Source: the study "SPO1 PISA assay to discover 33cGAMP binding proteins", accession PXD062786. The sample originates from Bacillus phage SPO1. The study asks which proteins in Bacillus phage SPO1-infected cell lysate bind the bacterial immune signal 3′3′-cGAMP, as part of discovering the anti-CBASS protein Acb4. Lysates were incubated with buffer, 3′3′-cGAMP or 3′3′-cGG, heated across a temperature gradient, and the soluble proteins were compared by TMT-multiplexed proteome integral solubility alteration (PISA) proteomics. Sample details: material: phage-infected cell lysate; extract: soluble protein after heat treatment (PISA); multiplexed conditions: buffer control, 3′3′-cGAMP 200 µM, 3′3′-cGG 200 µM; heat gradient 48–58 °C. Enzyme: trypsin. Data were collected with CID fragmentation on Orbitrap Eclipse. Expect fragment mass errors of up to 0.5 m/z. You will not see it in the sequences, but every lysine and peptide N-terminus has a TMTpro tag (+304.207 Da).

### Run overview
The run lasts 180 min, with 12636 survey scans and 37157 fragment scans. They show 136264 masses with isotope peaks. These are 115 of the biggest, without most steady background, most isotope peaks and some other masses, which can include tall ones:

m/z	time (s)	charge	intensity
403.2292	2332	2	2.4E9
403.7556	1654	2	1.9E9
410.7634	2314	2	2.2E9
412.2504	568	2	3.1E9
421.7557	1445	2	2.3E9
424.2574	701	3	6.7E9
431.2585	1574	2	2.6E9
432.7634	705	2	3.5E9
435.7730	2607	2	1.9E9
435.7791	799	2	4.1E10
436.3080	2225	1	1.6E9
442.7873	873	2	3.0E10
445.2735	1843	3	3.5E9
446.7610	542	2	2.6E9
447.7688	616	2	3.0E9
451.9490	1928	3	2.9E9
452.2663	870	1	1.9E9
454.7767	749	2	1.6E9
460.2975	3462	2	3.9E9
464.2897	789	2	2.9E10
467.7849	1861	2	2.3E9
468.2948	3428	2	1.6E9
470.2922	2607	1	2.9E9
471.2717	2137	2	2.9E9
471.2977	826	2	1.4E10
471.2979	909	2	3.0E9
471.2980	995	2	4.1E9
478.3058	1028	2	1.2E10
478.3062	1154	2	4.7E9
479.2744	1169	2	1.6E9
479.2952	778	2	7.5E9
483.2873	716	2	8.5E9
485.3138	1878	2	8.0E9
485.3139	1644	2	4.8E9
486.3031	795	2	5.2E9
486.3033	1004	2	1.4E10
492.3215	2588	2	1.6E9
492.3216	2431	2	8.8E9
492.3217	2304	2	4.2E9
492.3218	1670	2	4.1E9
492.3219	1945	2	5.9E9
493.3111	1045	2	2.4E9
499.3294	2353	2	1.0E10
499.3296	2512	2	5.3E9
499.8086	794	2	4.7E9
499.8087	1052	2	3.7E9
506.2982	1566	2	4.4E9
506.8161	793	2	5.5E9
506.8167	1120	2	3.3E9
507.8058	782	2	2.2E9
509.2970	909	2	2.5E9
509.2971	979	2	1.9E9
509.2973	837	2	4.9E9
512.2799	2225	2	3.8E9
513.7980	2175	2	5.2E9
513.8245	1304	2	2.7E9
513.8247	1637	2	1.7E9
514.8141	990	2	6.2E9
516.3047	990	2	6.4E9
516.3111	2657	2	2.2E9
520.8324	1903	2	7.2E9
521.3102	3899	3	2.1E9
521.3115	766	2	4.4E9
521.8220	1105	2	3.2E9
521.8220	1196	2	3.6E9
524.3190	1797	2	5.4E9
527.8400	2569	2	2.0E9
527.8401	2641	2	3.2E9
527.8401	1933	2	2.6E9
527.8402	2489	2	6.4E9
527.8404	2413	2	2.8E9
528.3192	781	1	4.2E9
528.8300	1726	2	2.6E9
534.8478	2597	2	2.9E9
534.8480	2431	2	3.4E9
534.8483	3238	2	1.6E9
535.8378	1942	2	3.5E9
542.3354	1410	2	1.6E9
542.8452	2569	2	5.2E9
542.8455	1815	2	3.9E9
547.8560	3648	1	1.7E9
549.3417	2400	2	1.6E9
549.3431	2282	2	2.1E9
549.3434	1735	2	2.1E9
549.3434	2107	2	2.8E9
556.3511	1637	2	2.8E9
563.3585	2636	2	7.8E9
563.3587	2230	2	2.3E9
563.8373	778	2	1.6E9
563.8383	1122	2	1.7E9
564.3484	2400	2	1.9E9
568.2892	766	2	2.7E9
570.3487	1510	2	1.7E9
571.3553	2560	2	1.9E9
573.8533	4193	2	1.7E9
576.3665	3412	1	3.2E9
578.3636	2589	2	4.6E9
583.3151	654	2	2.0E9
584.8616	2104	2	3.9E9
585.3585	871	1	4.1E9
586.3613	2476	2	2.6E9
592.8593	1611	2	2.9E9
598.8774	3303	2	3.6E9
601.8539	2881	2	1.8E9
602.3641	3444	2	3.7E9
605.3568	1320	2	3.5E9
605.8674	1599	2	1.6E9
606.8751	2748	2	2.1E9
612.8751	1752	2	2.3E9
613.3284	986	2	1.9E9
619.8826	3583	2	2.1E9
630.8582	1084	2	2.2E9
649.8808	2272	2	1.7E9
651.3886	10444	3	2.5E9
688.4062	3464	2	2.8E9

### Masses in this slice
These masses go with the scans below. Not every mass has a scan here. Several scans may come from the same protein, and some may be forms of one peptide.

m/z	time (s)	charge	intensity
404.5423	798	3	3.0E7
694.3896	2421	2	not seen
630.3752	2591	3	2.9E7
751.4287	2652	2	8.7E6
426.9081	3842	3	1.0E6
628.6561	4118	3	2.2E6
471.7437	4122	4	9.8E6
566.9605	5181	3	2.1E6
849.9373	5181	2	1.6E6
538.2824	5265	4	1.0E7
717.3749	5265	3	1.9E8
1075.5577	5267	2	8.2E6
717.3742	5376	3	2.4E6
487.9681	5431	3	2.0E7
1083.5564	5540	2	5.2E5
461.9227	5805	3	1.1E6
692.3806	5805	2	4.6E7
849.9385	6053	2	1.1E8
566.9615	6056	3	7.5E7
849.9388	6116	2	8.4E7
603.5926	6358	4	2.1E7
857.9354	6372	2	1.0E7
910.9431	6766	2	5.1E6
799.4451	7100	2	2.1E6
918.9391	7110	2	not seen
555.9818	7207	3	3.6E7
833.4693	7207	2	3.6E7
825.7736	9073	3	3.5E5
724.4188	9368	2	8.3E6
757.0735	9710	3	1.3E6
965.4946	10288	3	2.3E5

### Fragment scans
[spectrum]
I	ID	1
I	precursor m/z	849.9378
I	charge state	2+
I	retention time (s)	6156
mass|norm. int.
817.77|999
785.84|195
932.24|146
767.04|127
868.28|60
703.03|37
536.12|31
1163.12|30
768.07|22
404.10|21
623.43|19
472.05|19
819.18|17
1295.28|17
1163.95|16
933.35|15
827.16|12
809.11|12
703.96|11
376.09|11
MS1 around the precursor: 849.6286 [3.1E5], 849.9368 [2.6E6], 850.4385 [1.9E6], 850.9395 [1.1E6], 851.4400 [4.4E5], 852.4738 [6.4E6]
Rank 1: VM(ox)TDPIADM(ox)LTR
Confidence: 90%
Peak identities: 932.24 -> y8, 767.04 -> b4, 536.12 -> y4, 1163.12 -> b8, 768.07 -> b4 isotope, 404.10 -> b1, 1163.95 -> b8 isotope, 933.35 -> y8 isotope, 376.09 -> a1

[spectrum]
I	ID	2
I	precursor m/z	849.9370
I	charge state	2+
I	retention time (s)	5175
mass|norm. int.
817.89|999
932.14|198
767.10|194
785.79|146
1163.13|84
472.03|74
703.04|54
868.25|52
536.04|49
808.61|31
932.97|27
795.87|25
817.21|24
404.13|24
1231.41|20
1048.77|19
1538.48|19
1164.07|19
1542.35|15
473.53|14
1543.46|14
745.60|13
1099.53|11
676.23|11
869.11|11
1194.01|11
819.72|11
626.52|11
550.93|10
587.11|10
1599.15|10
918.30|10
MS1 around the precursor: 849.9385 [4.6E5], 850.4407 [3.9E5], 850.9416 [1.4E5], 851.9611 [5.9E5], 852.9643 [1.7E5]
The same precursor as scan 1, but 16 min earlier. Shared peaks include that scan's b1, b4, b8, y4 and y8.
Rank 1: VM(ox)TDPIADM(ox)LTR
Confidence: 90%
Peak identities: 932.14 -> y8, 767.10 -> b4, 1163.13 -> b8, 536.04 -> y4, 932.97 -> y8 isotope, 817.21 -> y7-18, 404.13 -> b1, 1164.07 -> b8 isotope

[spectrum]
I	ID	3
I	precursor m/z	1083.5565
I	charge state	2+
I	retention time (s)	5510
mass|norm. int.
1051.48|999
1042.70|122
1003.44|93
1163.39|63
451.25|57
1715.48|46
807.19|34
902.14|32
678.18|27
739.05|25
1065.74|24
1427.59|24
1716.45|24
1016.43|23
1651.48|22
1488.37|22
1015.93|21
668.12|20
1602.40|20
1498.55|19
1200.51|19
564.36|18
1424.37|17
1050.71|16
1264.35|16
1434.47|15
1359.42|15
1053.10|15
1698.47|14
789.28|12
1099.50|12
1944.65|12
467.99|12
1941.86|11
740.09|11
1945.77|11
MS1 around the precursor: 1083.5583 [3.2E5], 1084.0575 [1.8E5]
Rank 1: M(diox)AEAYNM(ox)PVENIK
Confidence: 90%
Peak identities: 1003.44 -> y6, 1163.39 -> b7, 451.25 -> y1, 1715.48 -> b12, 807.19 -> y4, 902.14 -> b5, 678.18 -> y3, 739.05 -> b4, 1427.59 -> y9, 1716.45 -> b12 isotope, 1016.43 -> b6, 1488.37 -> b10, 668.12 -> b3, 1602.40 -> b11, 1359.42 -> b9, 467.99 -> b1, 740.09 -> b4 isotope

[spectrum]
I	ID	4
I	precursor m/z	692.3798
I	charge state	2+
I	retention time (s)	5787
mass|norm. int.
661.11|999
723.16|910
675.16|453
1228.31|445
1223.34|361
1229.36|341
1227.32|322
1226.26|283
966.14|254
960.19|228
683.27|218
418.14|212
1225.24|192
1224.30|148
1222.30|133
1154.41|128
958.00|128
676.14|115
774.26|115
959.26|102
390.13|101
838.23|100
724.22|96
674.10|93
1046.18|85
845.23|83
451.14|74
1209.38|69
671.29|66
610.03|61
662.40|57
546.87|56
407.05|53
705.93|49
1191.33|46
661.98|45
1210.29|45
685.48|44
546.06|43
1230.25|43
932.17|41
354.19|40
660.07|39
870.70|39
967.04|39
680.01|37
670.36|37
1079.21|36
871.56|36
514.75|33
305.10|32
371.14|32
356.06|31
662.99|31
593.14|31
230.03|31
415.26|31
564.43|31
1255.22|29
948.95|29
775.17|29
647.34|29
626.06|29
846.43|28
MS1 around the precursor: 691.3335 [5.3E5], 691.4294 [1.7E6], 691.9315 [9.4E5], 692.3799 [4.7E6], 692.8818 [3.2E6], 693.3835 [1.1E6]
Rank 1: LQDLANSYR
Confidence: 99%
Peak identities: 661.11 -> b3, 723.16 -> y6, 966.14 -> y8, 683.27 -> p-18(2+), 418.14 -> b1, 774.26 -> b4, 959.26 -> b6, 390.13 -> a1, 838.23 -> y7, 724.22 -> y6 isotope, 1046.18 -> b7, 845.23 -> b5, 1209.38 -> b8, 610.03 -> y5, 407.05 -> y3-18, 1191.33 -> b8-18, 661.98 -> b3 isotope, 1210.29 -> b8 isotope, 546.06 -> b2, 967.04 -> y8 isotope, 593.14 -> y5-17, 775.17 -> b4 isotope

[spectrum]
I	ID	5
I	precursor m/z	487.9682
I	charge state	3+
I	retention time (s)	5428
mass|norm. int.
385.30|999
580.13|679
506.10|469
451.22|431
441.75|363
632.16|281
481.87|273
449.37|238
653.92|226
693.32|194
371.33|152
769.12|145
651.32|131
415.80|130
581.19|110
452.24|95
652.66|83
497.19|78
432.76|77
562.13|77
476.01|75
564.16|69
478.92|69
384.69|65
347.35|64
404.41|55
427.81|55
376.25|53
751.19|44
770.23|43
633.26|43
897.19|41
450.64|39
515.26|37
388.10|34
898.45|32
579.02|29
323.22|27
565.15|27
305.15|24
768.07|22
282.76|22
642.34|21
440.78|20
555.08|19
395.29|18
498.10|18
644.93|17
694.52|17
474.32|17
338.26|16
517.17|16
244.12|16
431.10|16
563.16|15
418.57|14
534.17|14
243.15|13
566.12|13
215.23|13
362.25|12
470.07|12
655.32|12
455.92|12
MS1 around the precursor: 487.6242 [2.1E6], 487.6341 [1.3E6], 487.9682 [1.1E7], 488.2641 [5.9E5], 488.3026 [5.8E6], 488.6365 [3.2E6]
Rank 1: VLDHIEK
Confidence: 99%
Peak identities: 385.30 -> b4(2+), 580.13 -> y2, 506.10 -> b6(2+), 451.22 -> y1, 441.75 -> b5(2+), 632.16 -> b3, 481.87 -> p-18(3+), 693.32 -> y3, 769.12 -> b4, 415.80 -> y4(2+), 581.19 -> y2 isotope, 452.24 -> y1 isotope, 562.13 -> y2-18, 770.23 -> b4 isotope, 633.26 -> b3 isotope, 563.16 -> y2-18 isotope

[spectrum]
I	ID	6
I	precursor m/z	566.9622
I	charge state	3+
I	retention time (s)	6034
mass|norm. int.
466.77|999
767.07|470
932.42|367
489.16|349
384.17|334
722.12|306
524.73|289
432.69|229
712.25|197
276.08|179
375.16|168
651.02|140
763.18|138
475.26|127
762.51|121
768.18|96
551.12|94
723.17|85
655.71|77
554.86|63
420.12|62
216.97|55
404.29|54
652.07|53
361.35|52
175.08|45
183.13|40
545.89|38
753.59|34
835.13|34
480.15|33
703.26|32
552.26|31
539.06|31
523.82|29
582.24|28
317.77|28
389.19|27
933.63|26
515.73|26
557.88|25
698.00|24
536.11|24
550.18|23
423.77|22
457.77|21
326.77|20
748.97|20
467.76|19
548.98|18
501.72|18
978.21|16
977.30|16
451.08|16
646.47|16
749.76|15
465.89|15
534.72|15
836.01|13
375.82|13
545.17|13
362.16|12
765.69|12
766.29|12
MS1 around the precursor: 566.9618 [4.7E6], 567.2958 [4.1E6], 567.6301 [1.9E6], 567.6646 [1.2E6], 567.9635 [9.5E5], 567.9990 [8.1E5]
Same neutral mass as scan 1, in a different charge state, but 2 min earlier. Shared peaks include scan 1's b1, b4, y4 and y8.
Rank 1: VM(ox)TDPIADM(ox)LTR
Confidence: 99%
Peak identities: 466.77 -> y8(2+), 767.07 -> b4, 932.42 -> y8, 489.16 -> b6(2+), 384.17 -> b4(2+), 722.12 -> y6, 524.73 -> b7(2+), 432.69 -> b5(2+), 712.25 -> b10(2+), 276.08 -> y2, 651.02 -> y5, 763.18 -> b11(2+), 768.18 -> b4 isotope, 551.12 -> b2, 723.17 -> y6 isotope, 655.71 -> b9(2+), 404.29 -> b1, 175.08 -> y1, 835.13 -> y7, 480.15 -> b6-18(2+), 703.26 -> b10-18(2+), 552.26 -> b2 isotope, 582.24 -> b8(2+), 389.19 -> y3, 536.11 -> y4, 977.30 -> b6, 836.01 -> y7 isotope

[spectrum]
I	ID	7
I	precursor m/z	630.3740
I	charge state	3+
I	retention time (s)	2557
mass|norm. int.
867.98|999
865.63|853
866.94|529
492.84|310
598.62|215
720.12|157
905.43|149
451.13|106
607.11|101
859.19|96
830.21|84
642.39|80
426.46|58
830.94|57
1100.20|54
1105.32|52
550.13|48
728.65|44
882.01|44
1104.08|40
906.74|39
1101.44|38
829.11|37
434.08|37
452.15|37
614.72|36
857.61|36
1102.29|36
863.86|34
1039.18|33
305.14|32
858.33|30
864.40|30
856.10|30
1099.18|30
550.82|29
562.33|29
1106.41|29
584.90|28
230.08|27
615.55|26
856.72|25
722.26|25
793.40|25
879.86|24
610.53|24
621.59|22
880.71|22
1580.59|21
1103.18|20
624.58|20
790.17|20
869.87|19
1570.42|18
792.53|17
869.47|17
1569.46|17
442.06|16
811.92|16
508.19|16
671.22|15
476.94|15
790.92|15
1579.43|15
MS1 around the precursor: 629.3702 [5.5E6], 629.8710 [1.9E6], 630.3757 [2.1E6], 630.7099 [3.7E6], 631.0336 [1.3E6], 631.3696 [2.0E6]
Rank 1: EQVEDTKK
Confidence: 99%
Peak identities: 865.63 -> y2-18, 492.84 -> y3(2+), 720.12 -> b7(2+), 905.43 -> b5, 451.13 -> y1, 550.13 -> y4(2+), 728.65 -> y7(2+), 434.08 -> b1, 452.15 -> y1 isotope, 614.72 -> y5(2+), 562.33 -> b2

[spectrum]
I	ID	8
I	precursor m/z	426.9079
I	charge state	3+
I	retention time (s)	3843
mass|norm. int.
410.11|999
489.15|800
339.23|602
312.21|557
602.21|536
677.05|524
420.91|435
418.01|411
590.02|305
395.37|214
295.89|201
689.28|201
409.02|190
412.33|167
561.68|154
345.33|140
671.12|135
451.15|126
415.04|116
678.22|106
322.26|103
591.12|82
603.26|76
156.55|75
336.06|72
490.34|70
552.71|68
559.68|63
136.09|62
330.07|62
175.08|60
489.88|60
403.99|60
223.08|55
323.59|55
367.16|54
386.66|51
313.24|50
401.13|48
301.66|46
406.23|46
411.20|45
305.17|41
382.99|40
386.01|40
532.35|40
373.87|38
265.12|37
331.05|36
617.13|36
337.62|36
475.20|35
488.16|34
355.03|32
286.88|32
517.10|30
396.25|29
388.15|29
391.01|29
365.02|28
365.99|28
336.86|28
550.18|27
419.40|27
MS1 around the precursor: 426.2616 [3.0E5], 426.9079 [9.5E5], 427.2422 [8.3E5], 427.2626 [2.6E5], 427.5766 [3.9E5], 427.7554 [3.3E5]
Rank 1: IALSYDHR
Confidence: 95%
Peak identities: 489.15 -> b2, 339.23 -> y5(2+), 312.21 -> y2, 602.21 -> b3, 677.05 -> y5, 420.91 -> p-18(3+), 418.01 -> b1, 590.02 -> y4, 395.37 -> y6(2+), 295.89 -> y4(2+), 689.28 -> b4, 409.02 -> y3-18, 345.33 -> b4(2+), 678.22 -> y5 isotope, 591.12 -> y4 isotope, 603.26 -> b3 isotope, 175.08 -> y1

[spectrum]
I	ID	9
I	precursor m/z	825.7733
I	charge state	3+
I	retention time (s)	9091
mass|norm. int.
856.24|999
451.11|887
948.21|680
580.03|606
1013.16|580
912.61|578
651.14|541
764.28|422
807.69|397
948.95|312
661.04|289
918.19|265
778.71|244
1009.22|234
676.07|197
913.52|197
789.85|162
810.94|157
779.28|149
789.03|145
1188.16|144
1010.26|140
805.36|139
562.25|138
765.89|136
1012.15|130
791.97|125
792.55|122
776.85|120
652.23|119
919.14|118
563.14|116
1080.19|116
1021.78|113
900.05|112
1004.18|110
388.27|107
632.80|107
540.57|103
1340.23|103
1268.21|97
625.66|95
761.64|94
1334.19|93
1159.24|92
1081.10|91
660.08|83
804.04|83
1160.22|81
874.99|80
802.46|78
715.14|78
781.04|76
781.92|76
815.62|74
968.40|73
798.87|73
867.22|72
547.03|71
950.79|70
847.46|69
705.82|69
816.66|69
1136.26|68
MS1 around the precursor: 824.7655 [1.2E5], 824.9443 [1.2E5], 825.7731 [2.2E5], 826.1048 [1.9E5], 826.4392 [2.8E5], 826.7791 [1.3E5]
Rank 1: EEIIGYASTADQELAEK
Confidence: 99%
Peak identities: 856.24 -> b13(2+), 451.11 -> y1, 948.21 -> b15(2+), 580.03 -> y2, 1013.16 -> b16(2+), 912.61 -> b14(2+), 651.14 -> y3, 764.28 -> y4, 1009.22 -> b6, 676.07 -> b3, 789.03 -> b4, 1010.26 -> b6 isotope, 791.97 -> b12(2+), 652.23 -> y3 isotope, 1080.19 -> b7, 1021.78 -> y16(2+), 900.05 -> y14(2+), 625.66 -> b9-18(2+), 1081.10 -> b7 isotope, 815.62 -> y12(2+), 1136.26 -> y7

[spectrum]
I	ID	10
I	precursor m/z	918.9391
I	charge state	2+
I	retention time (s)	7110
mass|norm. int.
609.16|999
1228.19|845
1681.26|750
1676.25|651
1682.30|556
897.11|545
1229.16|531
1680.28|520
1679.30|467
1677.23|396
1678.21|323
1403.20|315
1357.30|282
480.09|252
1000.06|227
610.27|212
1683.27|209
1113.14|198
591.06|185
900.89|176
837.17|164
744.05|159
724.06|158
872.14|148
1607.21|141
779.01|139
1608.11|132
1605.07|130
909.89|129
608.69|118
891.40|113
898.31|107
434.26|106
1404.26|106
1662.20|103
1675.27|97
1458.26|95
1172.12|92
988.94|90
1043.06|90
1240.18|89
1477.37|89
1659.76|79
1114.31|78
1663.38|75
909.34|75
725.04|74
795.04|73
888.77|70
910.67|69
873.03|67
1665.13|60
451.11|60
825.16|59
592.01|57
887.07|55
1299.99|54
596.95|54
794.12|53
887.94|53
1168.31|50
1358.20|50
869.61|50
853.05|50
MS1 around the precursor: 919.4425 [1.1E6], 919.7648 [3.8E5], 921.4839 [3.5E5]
Rank 1: EM(diox)FQQIDETFGR
Confidence: 90%
Peak identities: 609.16 -> y5, 1228.19 -> b7, 1229.16 -> b7 isotope, 1403.20 -> y11, 1357.30 -> b8, 480.09 -> y4, 1000.06 -> b5, 610.27 -> y5 isotope, 1113.14 -> b6, 591.06 -> y5-18, 837.17 -> y7, 744.05 -> b3, 724.06 -> y6, 872.14 -> b4, 909.89 -> p-18(2+), 1404.26 -> y11 isotope, 1458.26 -> b9, 1240.18 -> y10, 1114.31 -> b6 isotope, 725.04 -> y6 isotope, 873.03 -> b4 isotope, 596.95 -> b2, 1358.20 -> b8 isotope

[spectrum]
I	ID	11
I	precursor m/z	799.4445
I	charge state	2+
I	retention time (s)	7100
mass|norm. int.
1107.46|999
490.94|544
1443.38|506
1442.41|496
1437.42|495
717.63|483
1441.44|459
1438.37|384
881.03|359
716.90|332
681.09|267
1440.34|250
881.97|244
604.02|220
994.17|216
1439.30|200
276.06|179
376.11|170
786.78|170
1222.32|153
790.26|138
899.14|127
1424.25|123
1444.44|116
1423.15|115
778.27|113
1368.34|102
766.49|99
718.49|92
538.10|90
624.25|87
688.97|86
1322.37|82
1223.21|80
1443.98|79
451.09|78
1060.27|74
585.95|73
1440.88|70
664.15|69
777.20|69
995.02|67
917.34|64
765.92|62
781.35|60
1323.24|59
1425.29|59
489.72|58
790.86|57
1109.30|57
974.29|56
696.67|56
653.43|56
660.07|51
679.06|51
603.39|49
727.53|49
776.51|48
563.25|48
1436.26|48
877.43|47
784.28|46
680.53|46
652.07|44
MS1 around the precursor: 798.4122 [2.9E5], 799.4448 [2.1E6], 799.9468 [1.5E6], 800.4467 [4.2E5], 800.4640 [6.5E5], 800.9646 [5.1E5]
Rank 1: ADLISIGGGTYAR
Confidence: 99%
Peak identities: 1107.46 -> y11, 490.94 -> b2, 881.03 -> y9, 681.09 -> y7, 881.97 -> y9 isotope, 604.02 -> b3, 994.17 -> y10, 376.11 -> b1, 1222.32 -> y12, 790.26 -> p-18(2+), 899.14 -> b6-18, 624.25 -> y6, 1223.21 -> y12 isotope, 585.95 -> b3-18, 664.15 -> y7-17, 777.20 -> y8-17, 995.02 -> y10 isotope, 917.34 -> b6, 974.29 -> b7

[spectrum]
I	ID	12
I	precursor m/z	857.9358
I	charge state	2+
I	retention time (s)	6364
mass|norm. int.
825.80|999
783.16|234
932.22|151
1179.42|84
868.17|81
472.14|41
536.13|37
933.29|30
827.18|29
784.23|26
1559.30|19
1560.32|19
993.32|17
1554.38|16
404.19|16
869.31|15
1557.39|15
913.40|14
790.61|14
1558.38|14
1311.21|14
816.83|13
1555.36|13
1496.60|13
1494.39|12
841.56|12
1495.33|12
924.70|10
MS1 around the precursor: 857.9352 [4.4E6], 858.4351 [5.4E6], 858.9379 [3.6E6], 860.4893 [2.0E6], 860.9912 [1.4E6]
Rank 1: VM(diox)TDPIADM(ox)LTR
Confidence: 40%
Alternatives: none of these (60%)
Peak identities: 783.16 -> b4, 932.22 -> y8, 1179.42 -> b8, 536.13 -> y4, 933.29 -> y8 isotope, 784.23 -> b4 isotope, 993.32 -> b6

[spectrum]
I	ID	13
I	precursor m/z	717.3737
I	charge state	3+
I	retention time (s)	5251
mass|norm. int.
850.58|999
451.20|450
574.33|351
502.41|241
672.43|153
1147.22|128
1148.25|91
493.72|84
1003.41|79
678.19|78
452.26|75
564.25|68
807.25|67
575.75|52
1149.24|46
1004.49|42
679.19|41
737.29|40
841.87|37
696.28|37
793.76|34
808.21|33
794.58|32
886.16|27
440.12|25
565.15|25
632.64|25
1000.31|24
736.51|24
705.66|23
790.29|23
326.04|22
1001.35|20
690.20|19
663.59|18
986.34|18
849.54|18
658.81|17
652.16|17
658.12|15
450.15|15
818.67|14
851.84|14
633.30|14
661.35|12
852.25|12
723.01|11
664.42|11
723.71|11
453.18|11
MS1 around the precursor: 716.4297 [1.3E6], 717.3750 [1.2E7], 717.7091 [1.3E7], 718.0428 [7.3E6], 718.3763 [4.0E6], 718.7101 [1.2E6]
Against scan 3, this peptide measures about 16.00 Da lighter. Shared peaks include that scan's y1, y3, y4 and y6. Shifted by that mass: scan 3's b5 to 886.16, b6 to 1000.31, b7 to 1147.22.
Rank 1: M(ox)AEAYNM(ox)PVENIK
Confidence: 99%
Peak identities: 850.58 -> b12(2+), 451.20 -> y1, 574.33 -> b7(2+), 502.41 -> y6(2+), 672.43 -> b9(2+), 1147.22 -> b7, 1148.25 -> b7 isotope, 493.72 -> y6-17(2+) or y6-18(2+), 1003.41 -> y6, 678.19 -> y3, 452.26 -> y1 isotope, 564.25 -> y2, 807.25 -> y4, 575.75 -> y7(2+), 1004.49 -> y6 isotope, 679.19 -> y3 isotope, 793.76 -> b11(2+), 808.21 -> y4 isotope, 886.16 -> b5, 632.64 -> y8(2+), 1000.31 -> b6, 790.29 -> y4-17

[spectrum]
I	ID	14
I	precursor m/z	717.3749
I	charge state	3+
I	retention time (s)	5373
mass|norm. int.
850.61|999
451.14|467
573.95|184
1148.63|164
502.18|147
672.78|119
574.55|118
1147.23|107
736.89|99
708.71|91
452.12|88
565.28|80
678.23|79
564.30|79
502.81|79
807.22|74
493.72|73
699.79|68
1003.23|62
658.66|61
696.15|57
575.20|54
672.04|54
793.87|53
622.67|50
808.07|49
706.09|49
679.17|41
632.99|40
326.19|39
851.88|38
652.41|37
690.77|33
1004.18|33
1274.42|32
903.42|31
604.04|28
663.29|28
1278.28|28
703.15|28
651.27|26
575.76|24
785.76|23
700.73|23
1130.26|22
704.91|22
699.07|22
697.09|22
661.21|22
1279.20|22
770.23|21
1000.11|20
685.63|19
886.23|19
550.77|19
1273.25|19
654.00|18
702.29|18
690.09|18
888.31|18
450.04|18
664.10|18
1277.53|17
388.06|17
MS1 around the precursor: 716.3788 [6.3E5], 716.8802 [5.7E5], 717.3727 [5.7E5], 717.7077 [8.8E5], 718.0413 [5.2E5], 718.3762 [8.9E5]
The same precursor as scan 13, but 2 min later. The peaks in common include scan 13's b9(2+), b11(2+), b12(2+), y1, y2, y3, y4 and y6(2+).
Rank 1: M(ox)AEAYNM(ox)PVENIK
Confidence: 99%
Peak identities: 850.61 -> b12(2+), 451.14 -> y1, 573.95 -> b7(2+), 502.18 -> y6(2+), 672.78 -> b9(2+), 1147.23 -> b7, 736.89 -> b10(2+), 565.28 -> b7-18(2+), 678.23 -> y3, 564.30 -> y2, 807.22 -> y4, 793.87 -> b11(2+), 622.67 -> b8(2+), 808.07 -> y4 isotope, 679.17 -> y3 isotope, 661.21 -> y3-17, 886.23 -> b5

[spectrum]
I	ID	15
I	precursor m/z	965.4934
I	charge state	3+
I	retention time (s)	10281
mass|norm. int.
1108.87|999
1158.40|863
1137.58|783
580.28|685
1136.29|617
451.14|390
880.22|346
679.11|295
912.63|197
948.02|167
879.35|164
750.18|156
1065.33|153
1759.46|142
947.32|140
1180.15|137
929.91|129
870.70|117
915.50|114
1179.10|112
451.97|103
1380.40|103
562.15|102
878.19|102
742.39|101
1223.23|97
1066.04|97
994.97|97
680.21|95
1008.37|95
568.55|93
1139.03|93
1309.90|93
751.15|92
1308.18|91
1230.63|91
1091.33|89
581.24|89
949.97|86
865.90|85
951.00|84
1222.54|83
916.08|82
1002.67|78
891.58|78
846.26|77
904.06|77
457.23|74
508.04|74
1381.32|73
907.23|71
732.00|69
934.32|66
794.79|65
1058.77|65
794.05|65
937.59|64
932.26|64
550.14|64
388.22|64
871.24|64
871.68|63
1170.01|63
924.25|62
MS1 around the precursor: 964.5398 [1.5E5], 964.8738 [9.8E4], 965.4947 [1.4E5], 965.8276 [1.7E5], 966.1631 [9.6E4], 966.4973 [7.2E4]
Rank 1: PETAGSFAAPFTEDGFSQAVEK
Confidence: 90%
Peak identities: 1108.87 -> b19(2+), 1158.40 -> b20(2+), 580.28 -> y2, 1136.29 -> b9, 451.14 -> y1, 880.22 -> y13(2+), 679.11 -> y3, 750.18 -> y4, 1065.33 -> b8, 947.32 -> y6-18, 870.70 -> y13-18(2+), 915.50 -> y14(2+), 451.97 -> y1 isotope, 1380.40 -> b11, 562.15 -> y2-18, 878.19 -> y5, 680.21 -> y3 isotope, 568.55 -> b9(2+), 751.15 -> y4 isotope, 581.24 -> y2 isotope, 1222.54 -> b21(2+), 891.58 -> b15(2+), 1381.32 -> b11 isotope, 1058.77 -> y17-18(2+)

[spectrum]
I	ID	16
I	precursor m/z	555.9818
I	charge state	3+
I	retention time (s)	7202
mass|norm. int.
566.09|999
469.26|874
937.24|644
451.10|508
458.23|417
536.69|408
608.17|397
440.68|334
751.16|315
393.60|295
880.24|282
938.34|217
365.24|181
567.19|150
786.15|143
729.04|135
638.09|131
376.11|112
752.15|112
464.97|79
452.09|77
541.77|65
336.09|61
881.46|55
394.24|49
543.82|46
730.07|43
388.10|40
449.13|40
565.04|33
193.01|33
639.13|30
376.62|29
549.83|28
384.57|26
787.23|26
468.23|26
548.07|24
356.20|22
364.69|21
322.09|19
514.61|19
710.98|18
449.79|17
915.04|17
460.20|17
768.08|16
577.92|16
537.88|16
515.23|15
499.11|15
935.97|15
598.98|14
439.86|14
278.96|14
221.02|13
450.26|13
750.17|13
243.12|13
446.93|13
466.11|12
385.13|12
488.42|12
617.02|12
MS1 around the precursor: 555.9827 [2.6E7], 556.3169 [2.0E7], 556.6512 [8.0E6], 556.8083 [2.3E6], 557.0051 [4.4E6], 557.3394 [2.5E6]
Rank 1: YGLIEGYDK
Confidence: 99%
Peak identities: 566.09 -> y2, 469.26 -> b6(2+), 937.24 -> b6, 451.10 -> y1, 458.23 -> y5(2+), 608.17 -> b8(2+), 440.68 -> b5(2+), 751.16 -> b4, 393.60 -> y4(2+), 880.24 -> b5, 938.34 -> b6 isotope, 365.24 -> y3(2+), 567.19 -> y2 isotope, 786.15 -> y4, 729.04 -> y3, 638.09 -> b3, 376.11 -> b4(2+), 752.15 -> b4 isotope, 452.09 -> y1 isotope, 730.07 -> y3 isotope, 449.13 -> y5-18(2+), 639.13 -> b3 isotope, 549.83 -> p-18(3+), 384.57 -> y4-18(2+), 787.23 -> y4 isotope, 548.07 -> y2-18

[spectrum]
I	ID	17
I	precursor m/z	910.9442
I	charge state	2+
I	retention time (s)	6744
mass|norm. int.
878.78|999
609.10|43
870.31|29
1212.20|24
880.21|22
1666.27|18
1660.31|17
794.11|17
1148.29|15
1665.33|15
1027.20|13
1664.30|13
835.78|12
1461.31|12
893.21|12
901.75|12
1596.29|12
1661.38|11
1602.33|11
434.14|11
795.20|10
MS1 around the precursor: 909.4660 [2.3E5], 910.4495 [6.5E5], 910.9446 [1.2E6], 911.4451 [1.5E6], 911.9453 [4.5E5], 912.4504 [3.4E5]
Rank 1: EM(ox)FQQIDETFGR
Confidence: 60%
Alternatives: none of these (40%)
Peak identities: 609.10 -> y5, 1212.20 -> b7, 434.14 -> b1

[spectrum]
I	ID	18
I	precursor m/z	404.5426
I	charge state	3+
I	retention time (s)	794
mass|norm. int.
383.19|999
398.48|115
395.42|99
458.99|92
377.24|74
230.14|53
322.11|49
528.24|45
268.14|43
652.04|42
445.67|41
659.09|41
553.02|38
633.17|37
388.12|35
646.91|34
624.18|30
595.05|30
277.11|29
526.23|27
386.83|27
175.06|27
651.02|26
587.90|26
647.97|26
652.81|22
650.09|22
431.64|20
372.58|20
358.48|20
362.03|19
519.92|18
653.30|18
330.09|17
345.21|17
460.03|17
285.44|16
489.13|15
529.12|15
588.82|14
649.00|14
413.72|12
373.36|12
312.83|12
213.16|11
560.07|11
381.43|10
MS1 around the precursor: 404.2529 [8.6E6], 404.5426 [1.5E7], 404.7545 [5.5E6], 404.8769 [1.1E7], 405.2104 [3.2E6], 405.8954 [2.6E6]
Rank 1: TM(ox)AEHFR
Confidence: 98%
Peak identities: 398.48 -> p-18(3+), 395.42 -> y6-17(2+), 458.99 -> y3, 322.11 -> y2, 445.67 -> b5(2+), 659.09 -> y5, 553.02 -> b2, 624.18 -> b3, 175.06 -> y1, 460.03 -> y3 isotope

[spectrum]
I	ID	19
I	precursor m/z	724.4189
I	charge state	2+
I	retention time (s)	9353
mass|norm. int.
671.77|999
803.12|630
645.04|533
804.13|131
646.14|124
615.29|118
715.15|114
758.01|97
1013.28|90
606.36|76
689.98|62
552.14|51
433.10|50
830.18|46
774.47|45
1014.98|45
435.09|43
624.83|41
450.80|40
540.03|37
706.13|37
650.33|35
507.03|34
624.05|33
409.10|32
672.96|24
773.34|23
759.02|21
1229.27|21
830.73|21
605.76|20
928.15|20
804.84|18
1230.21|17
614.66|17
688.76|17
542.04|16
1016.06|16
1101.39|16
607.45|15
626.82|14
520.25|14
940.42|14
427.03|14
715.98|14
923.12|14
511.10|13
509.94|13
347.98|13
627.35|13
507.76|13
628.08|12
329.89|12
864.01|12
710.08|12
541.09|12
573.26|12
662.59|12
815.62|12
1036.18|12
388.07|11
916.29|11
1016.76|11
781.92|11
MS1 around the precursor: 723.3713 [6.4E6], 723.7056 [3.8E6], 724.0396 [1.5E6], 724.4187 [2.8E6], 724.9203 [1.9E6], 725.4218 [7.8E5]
Rank 1: QSGIIPISELS
Confidence: 99%
Peak identities: 803.12 -> b5, 645.04 -> y6, 804.13 -> b5 isotope, 646.14 -> y6 isotope, 715.15 -> p-18(2+), 758.01 -> y7, 1013.28 -> b7, 689.98 -> b4, 433.10 -> b1, 435.09 -> y4, 759.02 -> y7 isotope, 1229.27 -> b9, 928.15 -> y9, 1230.21 -> b9 isotope

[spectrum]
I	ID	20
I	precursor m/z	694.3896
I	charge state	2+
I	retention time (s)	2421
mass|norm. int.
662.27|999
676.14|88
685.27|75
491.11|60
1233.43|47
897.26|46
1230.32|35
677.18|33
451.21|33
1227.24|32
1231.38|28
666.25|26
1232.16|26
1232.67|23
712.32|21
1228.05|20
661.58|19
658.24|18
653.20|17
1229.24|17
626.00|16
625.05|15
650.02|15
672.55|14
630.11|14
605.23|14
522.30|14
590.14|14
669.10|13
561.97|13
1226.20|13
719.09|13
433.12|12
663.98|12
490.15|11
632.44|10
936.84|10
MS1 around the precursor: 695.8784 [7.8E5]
Rank 1: ADVEM(ox)AK
Confidence: 90%
Peak identities: 685.27 -> p-18(2+), 491.11 -> b2, 897.26 -> y5, 451.21 -> y1

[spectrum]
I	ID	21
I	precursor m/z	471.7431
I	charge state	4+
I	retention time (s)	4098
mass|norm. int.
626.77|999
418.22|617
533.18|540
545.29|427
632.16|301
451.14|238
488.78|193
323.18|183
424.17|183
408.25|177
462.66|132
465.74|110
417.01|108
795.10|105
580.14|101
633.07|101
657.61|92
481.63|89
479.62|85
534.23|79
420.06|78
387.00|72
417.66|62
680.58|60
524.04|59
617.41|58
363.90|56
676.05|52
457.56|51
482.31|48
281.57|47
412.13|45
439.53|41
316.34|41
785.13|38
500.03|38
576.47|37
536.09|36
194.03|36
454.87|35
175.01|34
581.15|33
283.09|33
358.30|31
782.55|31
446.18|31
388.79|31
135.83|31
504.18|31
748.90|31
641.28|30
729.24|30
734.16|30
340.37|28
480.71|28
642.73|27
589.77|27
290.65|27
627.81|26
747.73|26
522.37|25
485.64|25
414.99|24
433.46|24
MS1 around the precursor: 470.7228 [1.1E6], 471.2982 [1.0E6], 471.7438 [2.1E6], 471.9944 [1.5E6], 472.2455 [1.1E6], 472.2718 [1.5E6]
Rank 1: DIVYIEHADHPDR
Confidence: 99%
Peak identities: 626.77 -> y10(2+), 418.22 -> y10(3+), 533.18 -> b2, 545.29 -> y9(2+), 632.16 -> b3, 451.14 -> y11(3+), 488.78 -> y8(2+) or y12(3+), 424.17 -> y7(2+), 633.07 -> b3 isotope, 479.62 -> y8-18(2+), 534.23 -> b2 isotope, 420.06 -> b1, 387.00 -> y3, 524.04 -> y4, 175.01 -> y1, 135.83 -> imm(Y)

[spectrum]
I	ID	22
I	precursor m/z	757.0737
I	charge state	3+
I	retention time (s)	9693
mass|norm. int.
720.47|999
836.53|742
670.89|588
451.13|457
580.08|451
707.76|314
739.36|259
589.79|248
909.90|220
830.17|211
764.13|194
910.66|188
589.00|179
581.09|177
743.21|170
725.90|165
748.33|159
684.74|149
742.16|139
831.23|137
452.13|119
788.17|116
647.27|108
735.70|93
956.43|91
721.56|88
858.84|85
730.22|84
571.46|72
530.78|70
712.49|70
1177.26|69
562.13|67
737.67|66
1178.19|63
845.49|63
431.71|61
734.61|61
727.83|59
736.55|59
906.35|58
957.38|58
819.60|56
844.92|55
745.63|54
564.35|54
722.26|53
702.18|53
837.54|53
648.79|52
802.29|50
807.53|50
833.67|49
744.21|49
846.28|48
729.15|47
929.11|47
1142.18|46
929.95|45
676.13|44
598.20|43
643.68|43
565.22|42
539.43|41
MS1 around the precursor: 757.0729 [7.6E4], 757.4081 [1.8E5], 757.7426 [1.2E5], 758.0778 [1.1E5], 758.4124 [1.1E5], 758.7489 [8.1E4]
Rank 1: DSELLTDVYVSYEK
Confidence: 90%
Peak identities: 720.47 -> b10(2+), 836.53 -> b12-18(2+), 670.89 -> b9(2+), 451.13 -> y1, 580.08 -> y2, 909.90 -> b13(2+), 830.17 -> y4, 764.13 -> b11(2+), 589.00 -> b8(2+), 581.09 -> y2 isotope, 743.21 -> y3, 831.23 -> y4 isotope, 452.13 -> y1 isotope, 562.13 -> y2-18, 744.21 -> y3 isotope

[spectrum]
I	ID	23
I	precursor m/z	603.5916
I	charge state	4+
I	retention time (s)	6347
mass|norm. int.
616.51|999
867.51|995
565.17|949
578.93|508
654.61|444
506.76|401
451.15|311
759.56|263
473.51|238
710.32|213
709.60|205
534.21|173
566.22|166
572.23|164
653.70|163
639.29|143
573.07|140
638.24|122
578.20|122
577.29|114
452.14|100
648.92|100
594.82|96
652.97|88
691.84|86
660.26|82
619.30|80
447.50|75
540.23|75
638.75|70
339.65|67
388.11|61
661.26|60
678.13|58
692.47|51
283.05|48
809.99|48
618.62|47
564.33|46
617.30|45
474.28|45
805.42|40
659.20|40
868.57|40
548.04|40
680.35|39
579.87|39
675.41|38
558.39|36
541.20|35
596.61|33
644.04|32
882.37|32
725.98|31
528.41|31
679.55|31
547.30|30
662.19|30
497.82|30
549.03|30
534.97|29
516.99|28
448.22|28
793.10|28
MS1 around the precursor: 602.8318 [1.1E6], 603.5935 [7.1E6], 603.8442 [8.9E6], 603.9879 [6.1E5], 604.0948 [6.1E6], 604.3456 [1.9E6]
Rank 1: HLHEEGANLIVTDINK
Confidence: 99%
Peak identities: 616.51 -> b14(3+), 867.51 -> b13(2+), 565.17 -> y2, 578.93 -> b13(3+), 654.61 -> b15(3+), 506.76 -> b11(3+), 451.15 -> y1, 759.56 -> b11(2+), 710.32 -> b10(2+), 566.22 -> y2 isotope, 653.70 -> b9(2+), 452.14 -> y1 isotope, 692.47 -> b3, 809.99 -> b12(2+)

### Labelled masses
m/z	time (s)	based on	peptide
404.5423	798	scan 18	TM(ox)AEHFR
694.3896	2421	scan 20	ADVEM(ox)AK
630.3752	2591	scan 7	EQVEDTKK
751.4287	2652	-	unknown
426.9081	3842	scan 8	IALSYDHR
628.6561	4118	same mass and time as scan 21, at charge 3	DIVYIEHADHPDR
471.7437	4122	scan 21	DIVYIEHADHPDR
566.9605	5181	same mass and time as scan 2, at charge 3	VM(ox)TDPIADM(ox)LTR
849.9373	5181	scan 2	VM(ox)TDPIADM(ox)LTR
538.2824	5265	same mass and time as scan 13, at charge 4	M(ox)AEAYNM(ox)PVENIK
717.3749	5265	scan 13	M(ox)AEAYNM(ox)PVENIK
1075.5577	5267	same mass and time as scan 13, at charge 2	M(ox)AEAYNM(ox)PVENIK
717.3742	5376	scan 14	M(ox)AEAYNM(ox)PVENIK
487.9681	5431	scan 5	VLDHIEK
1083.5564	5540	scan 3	M(diox)AEAYNM(ox)PVENIK
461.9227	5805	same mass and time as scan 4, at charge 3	LQDLANSYR
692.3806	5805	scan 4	LQDLANSYR
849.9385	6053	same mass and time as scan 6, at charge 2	VM(ox)TDPIADM(ox)LTR
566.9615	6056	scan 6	VM(ox)TDPIADM(ox)LTR
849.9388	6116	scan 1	VM(ox)TDPIADM(ox)LTR
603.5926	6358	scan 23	HLHEEGANLIVTDINK
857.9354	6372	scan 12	VM(diox)TDPIADM(ox)LTR (only a guess)
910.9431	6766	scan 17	EM(ox)FQQIDETFGR (uncertain)
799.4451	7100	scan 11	ADLISIGGGTYAR
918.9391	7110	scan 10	EM(diox)FQQIDETFGR
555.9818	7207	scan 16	YGLIEGYDK
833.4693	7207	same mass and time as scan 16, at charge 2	YGLIEGYDK
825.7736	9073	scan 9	EEIIGYASTADQELAEK
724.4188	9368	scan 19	QSGIIPISELS
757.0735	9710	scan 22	DSELLTDVYVSYEK
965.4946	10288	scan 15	PETAGSFAAPFTEDGFSQAVEK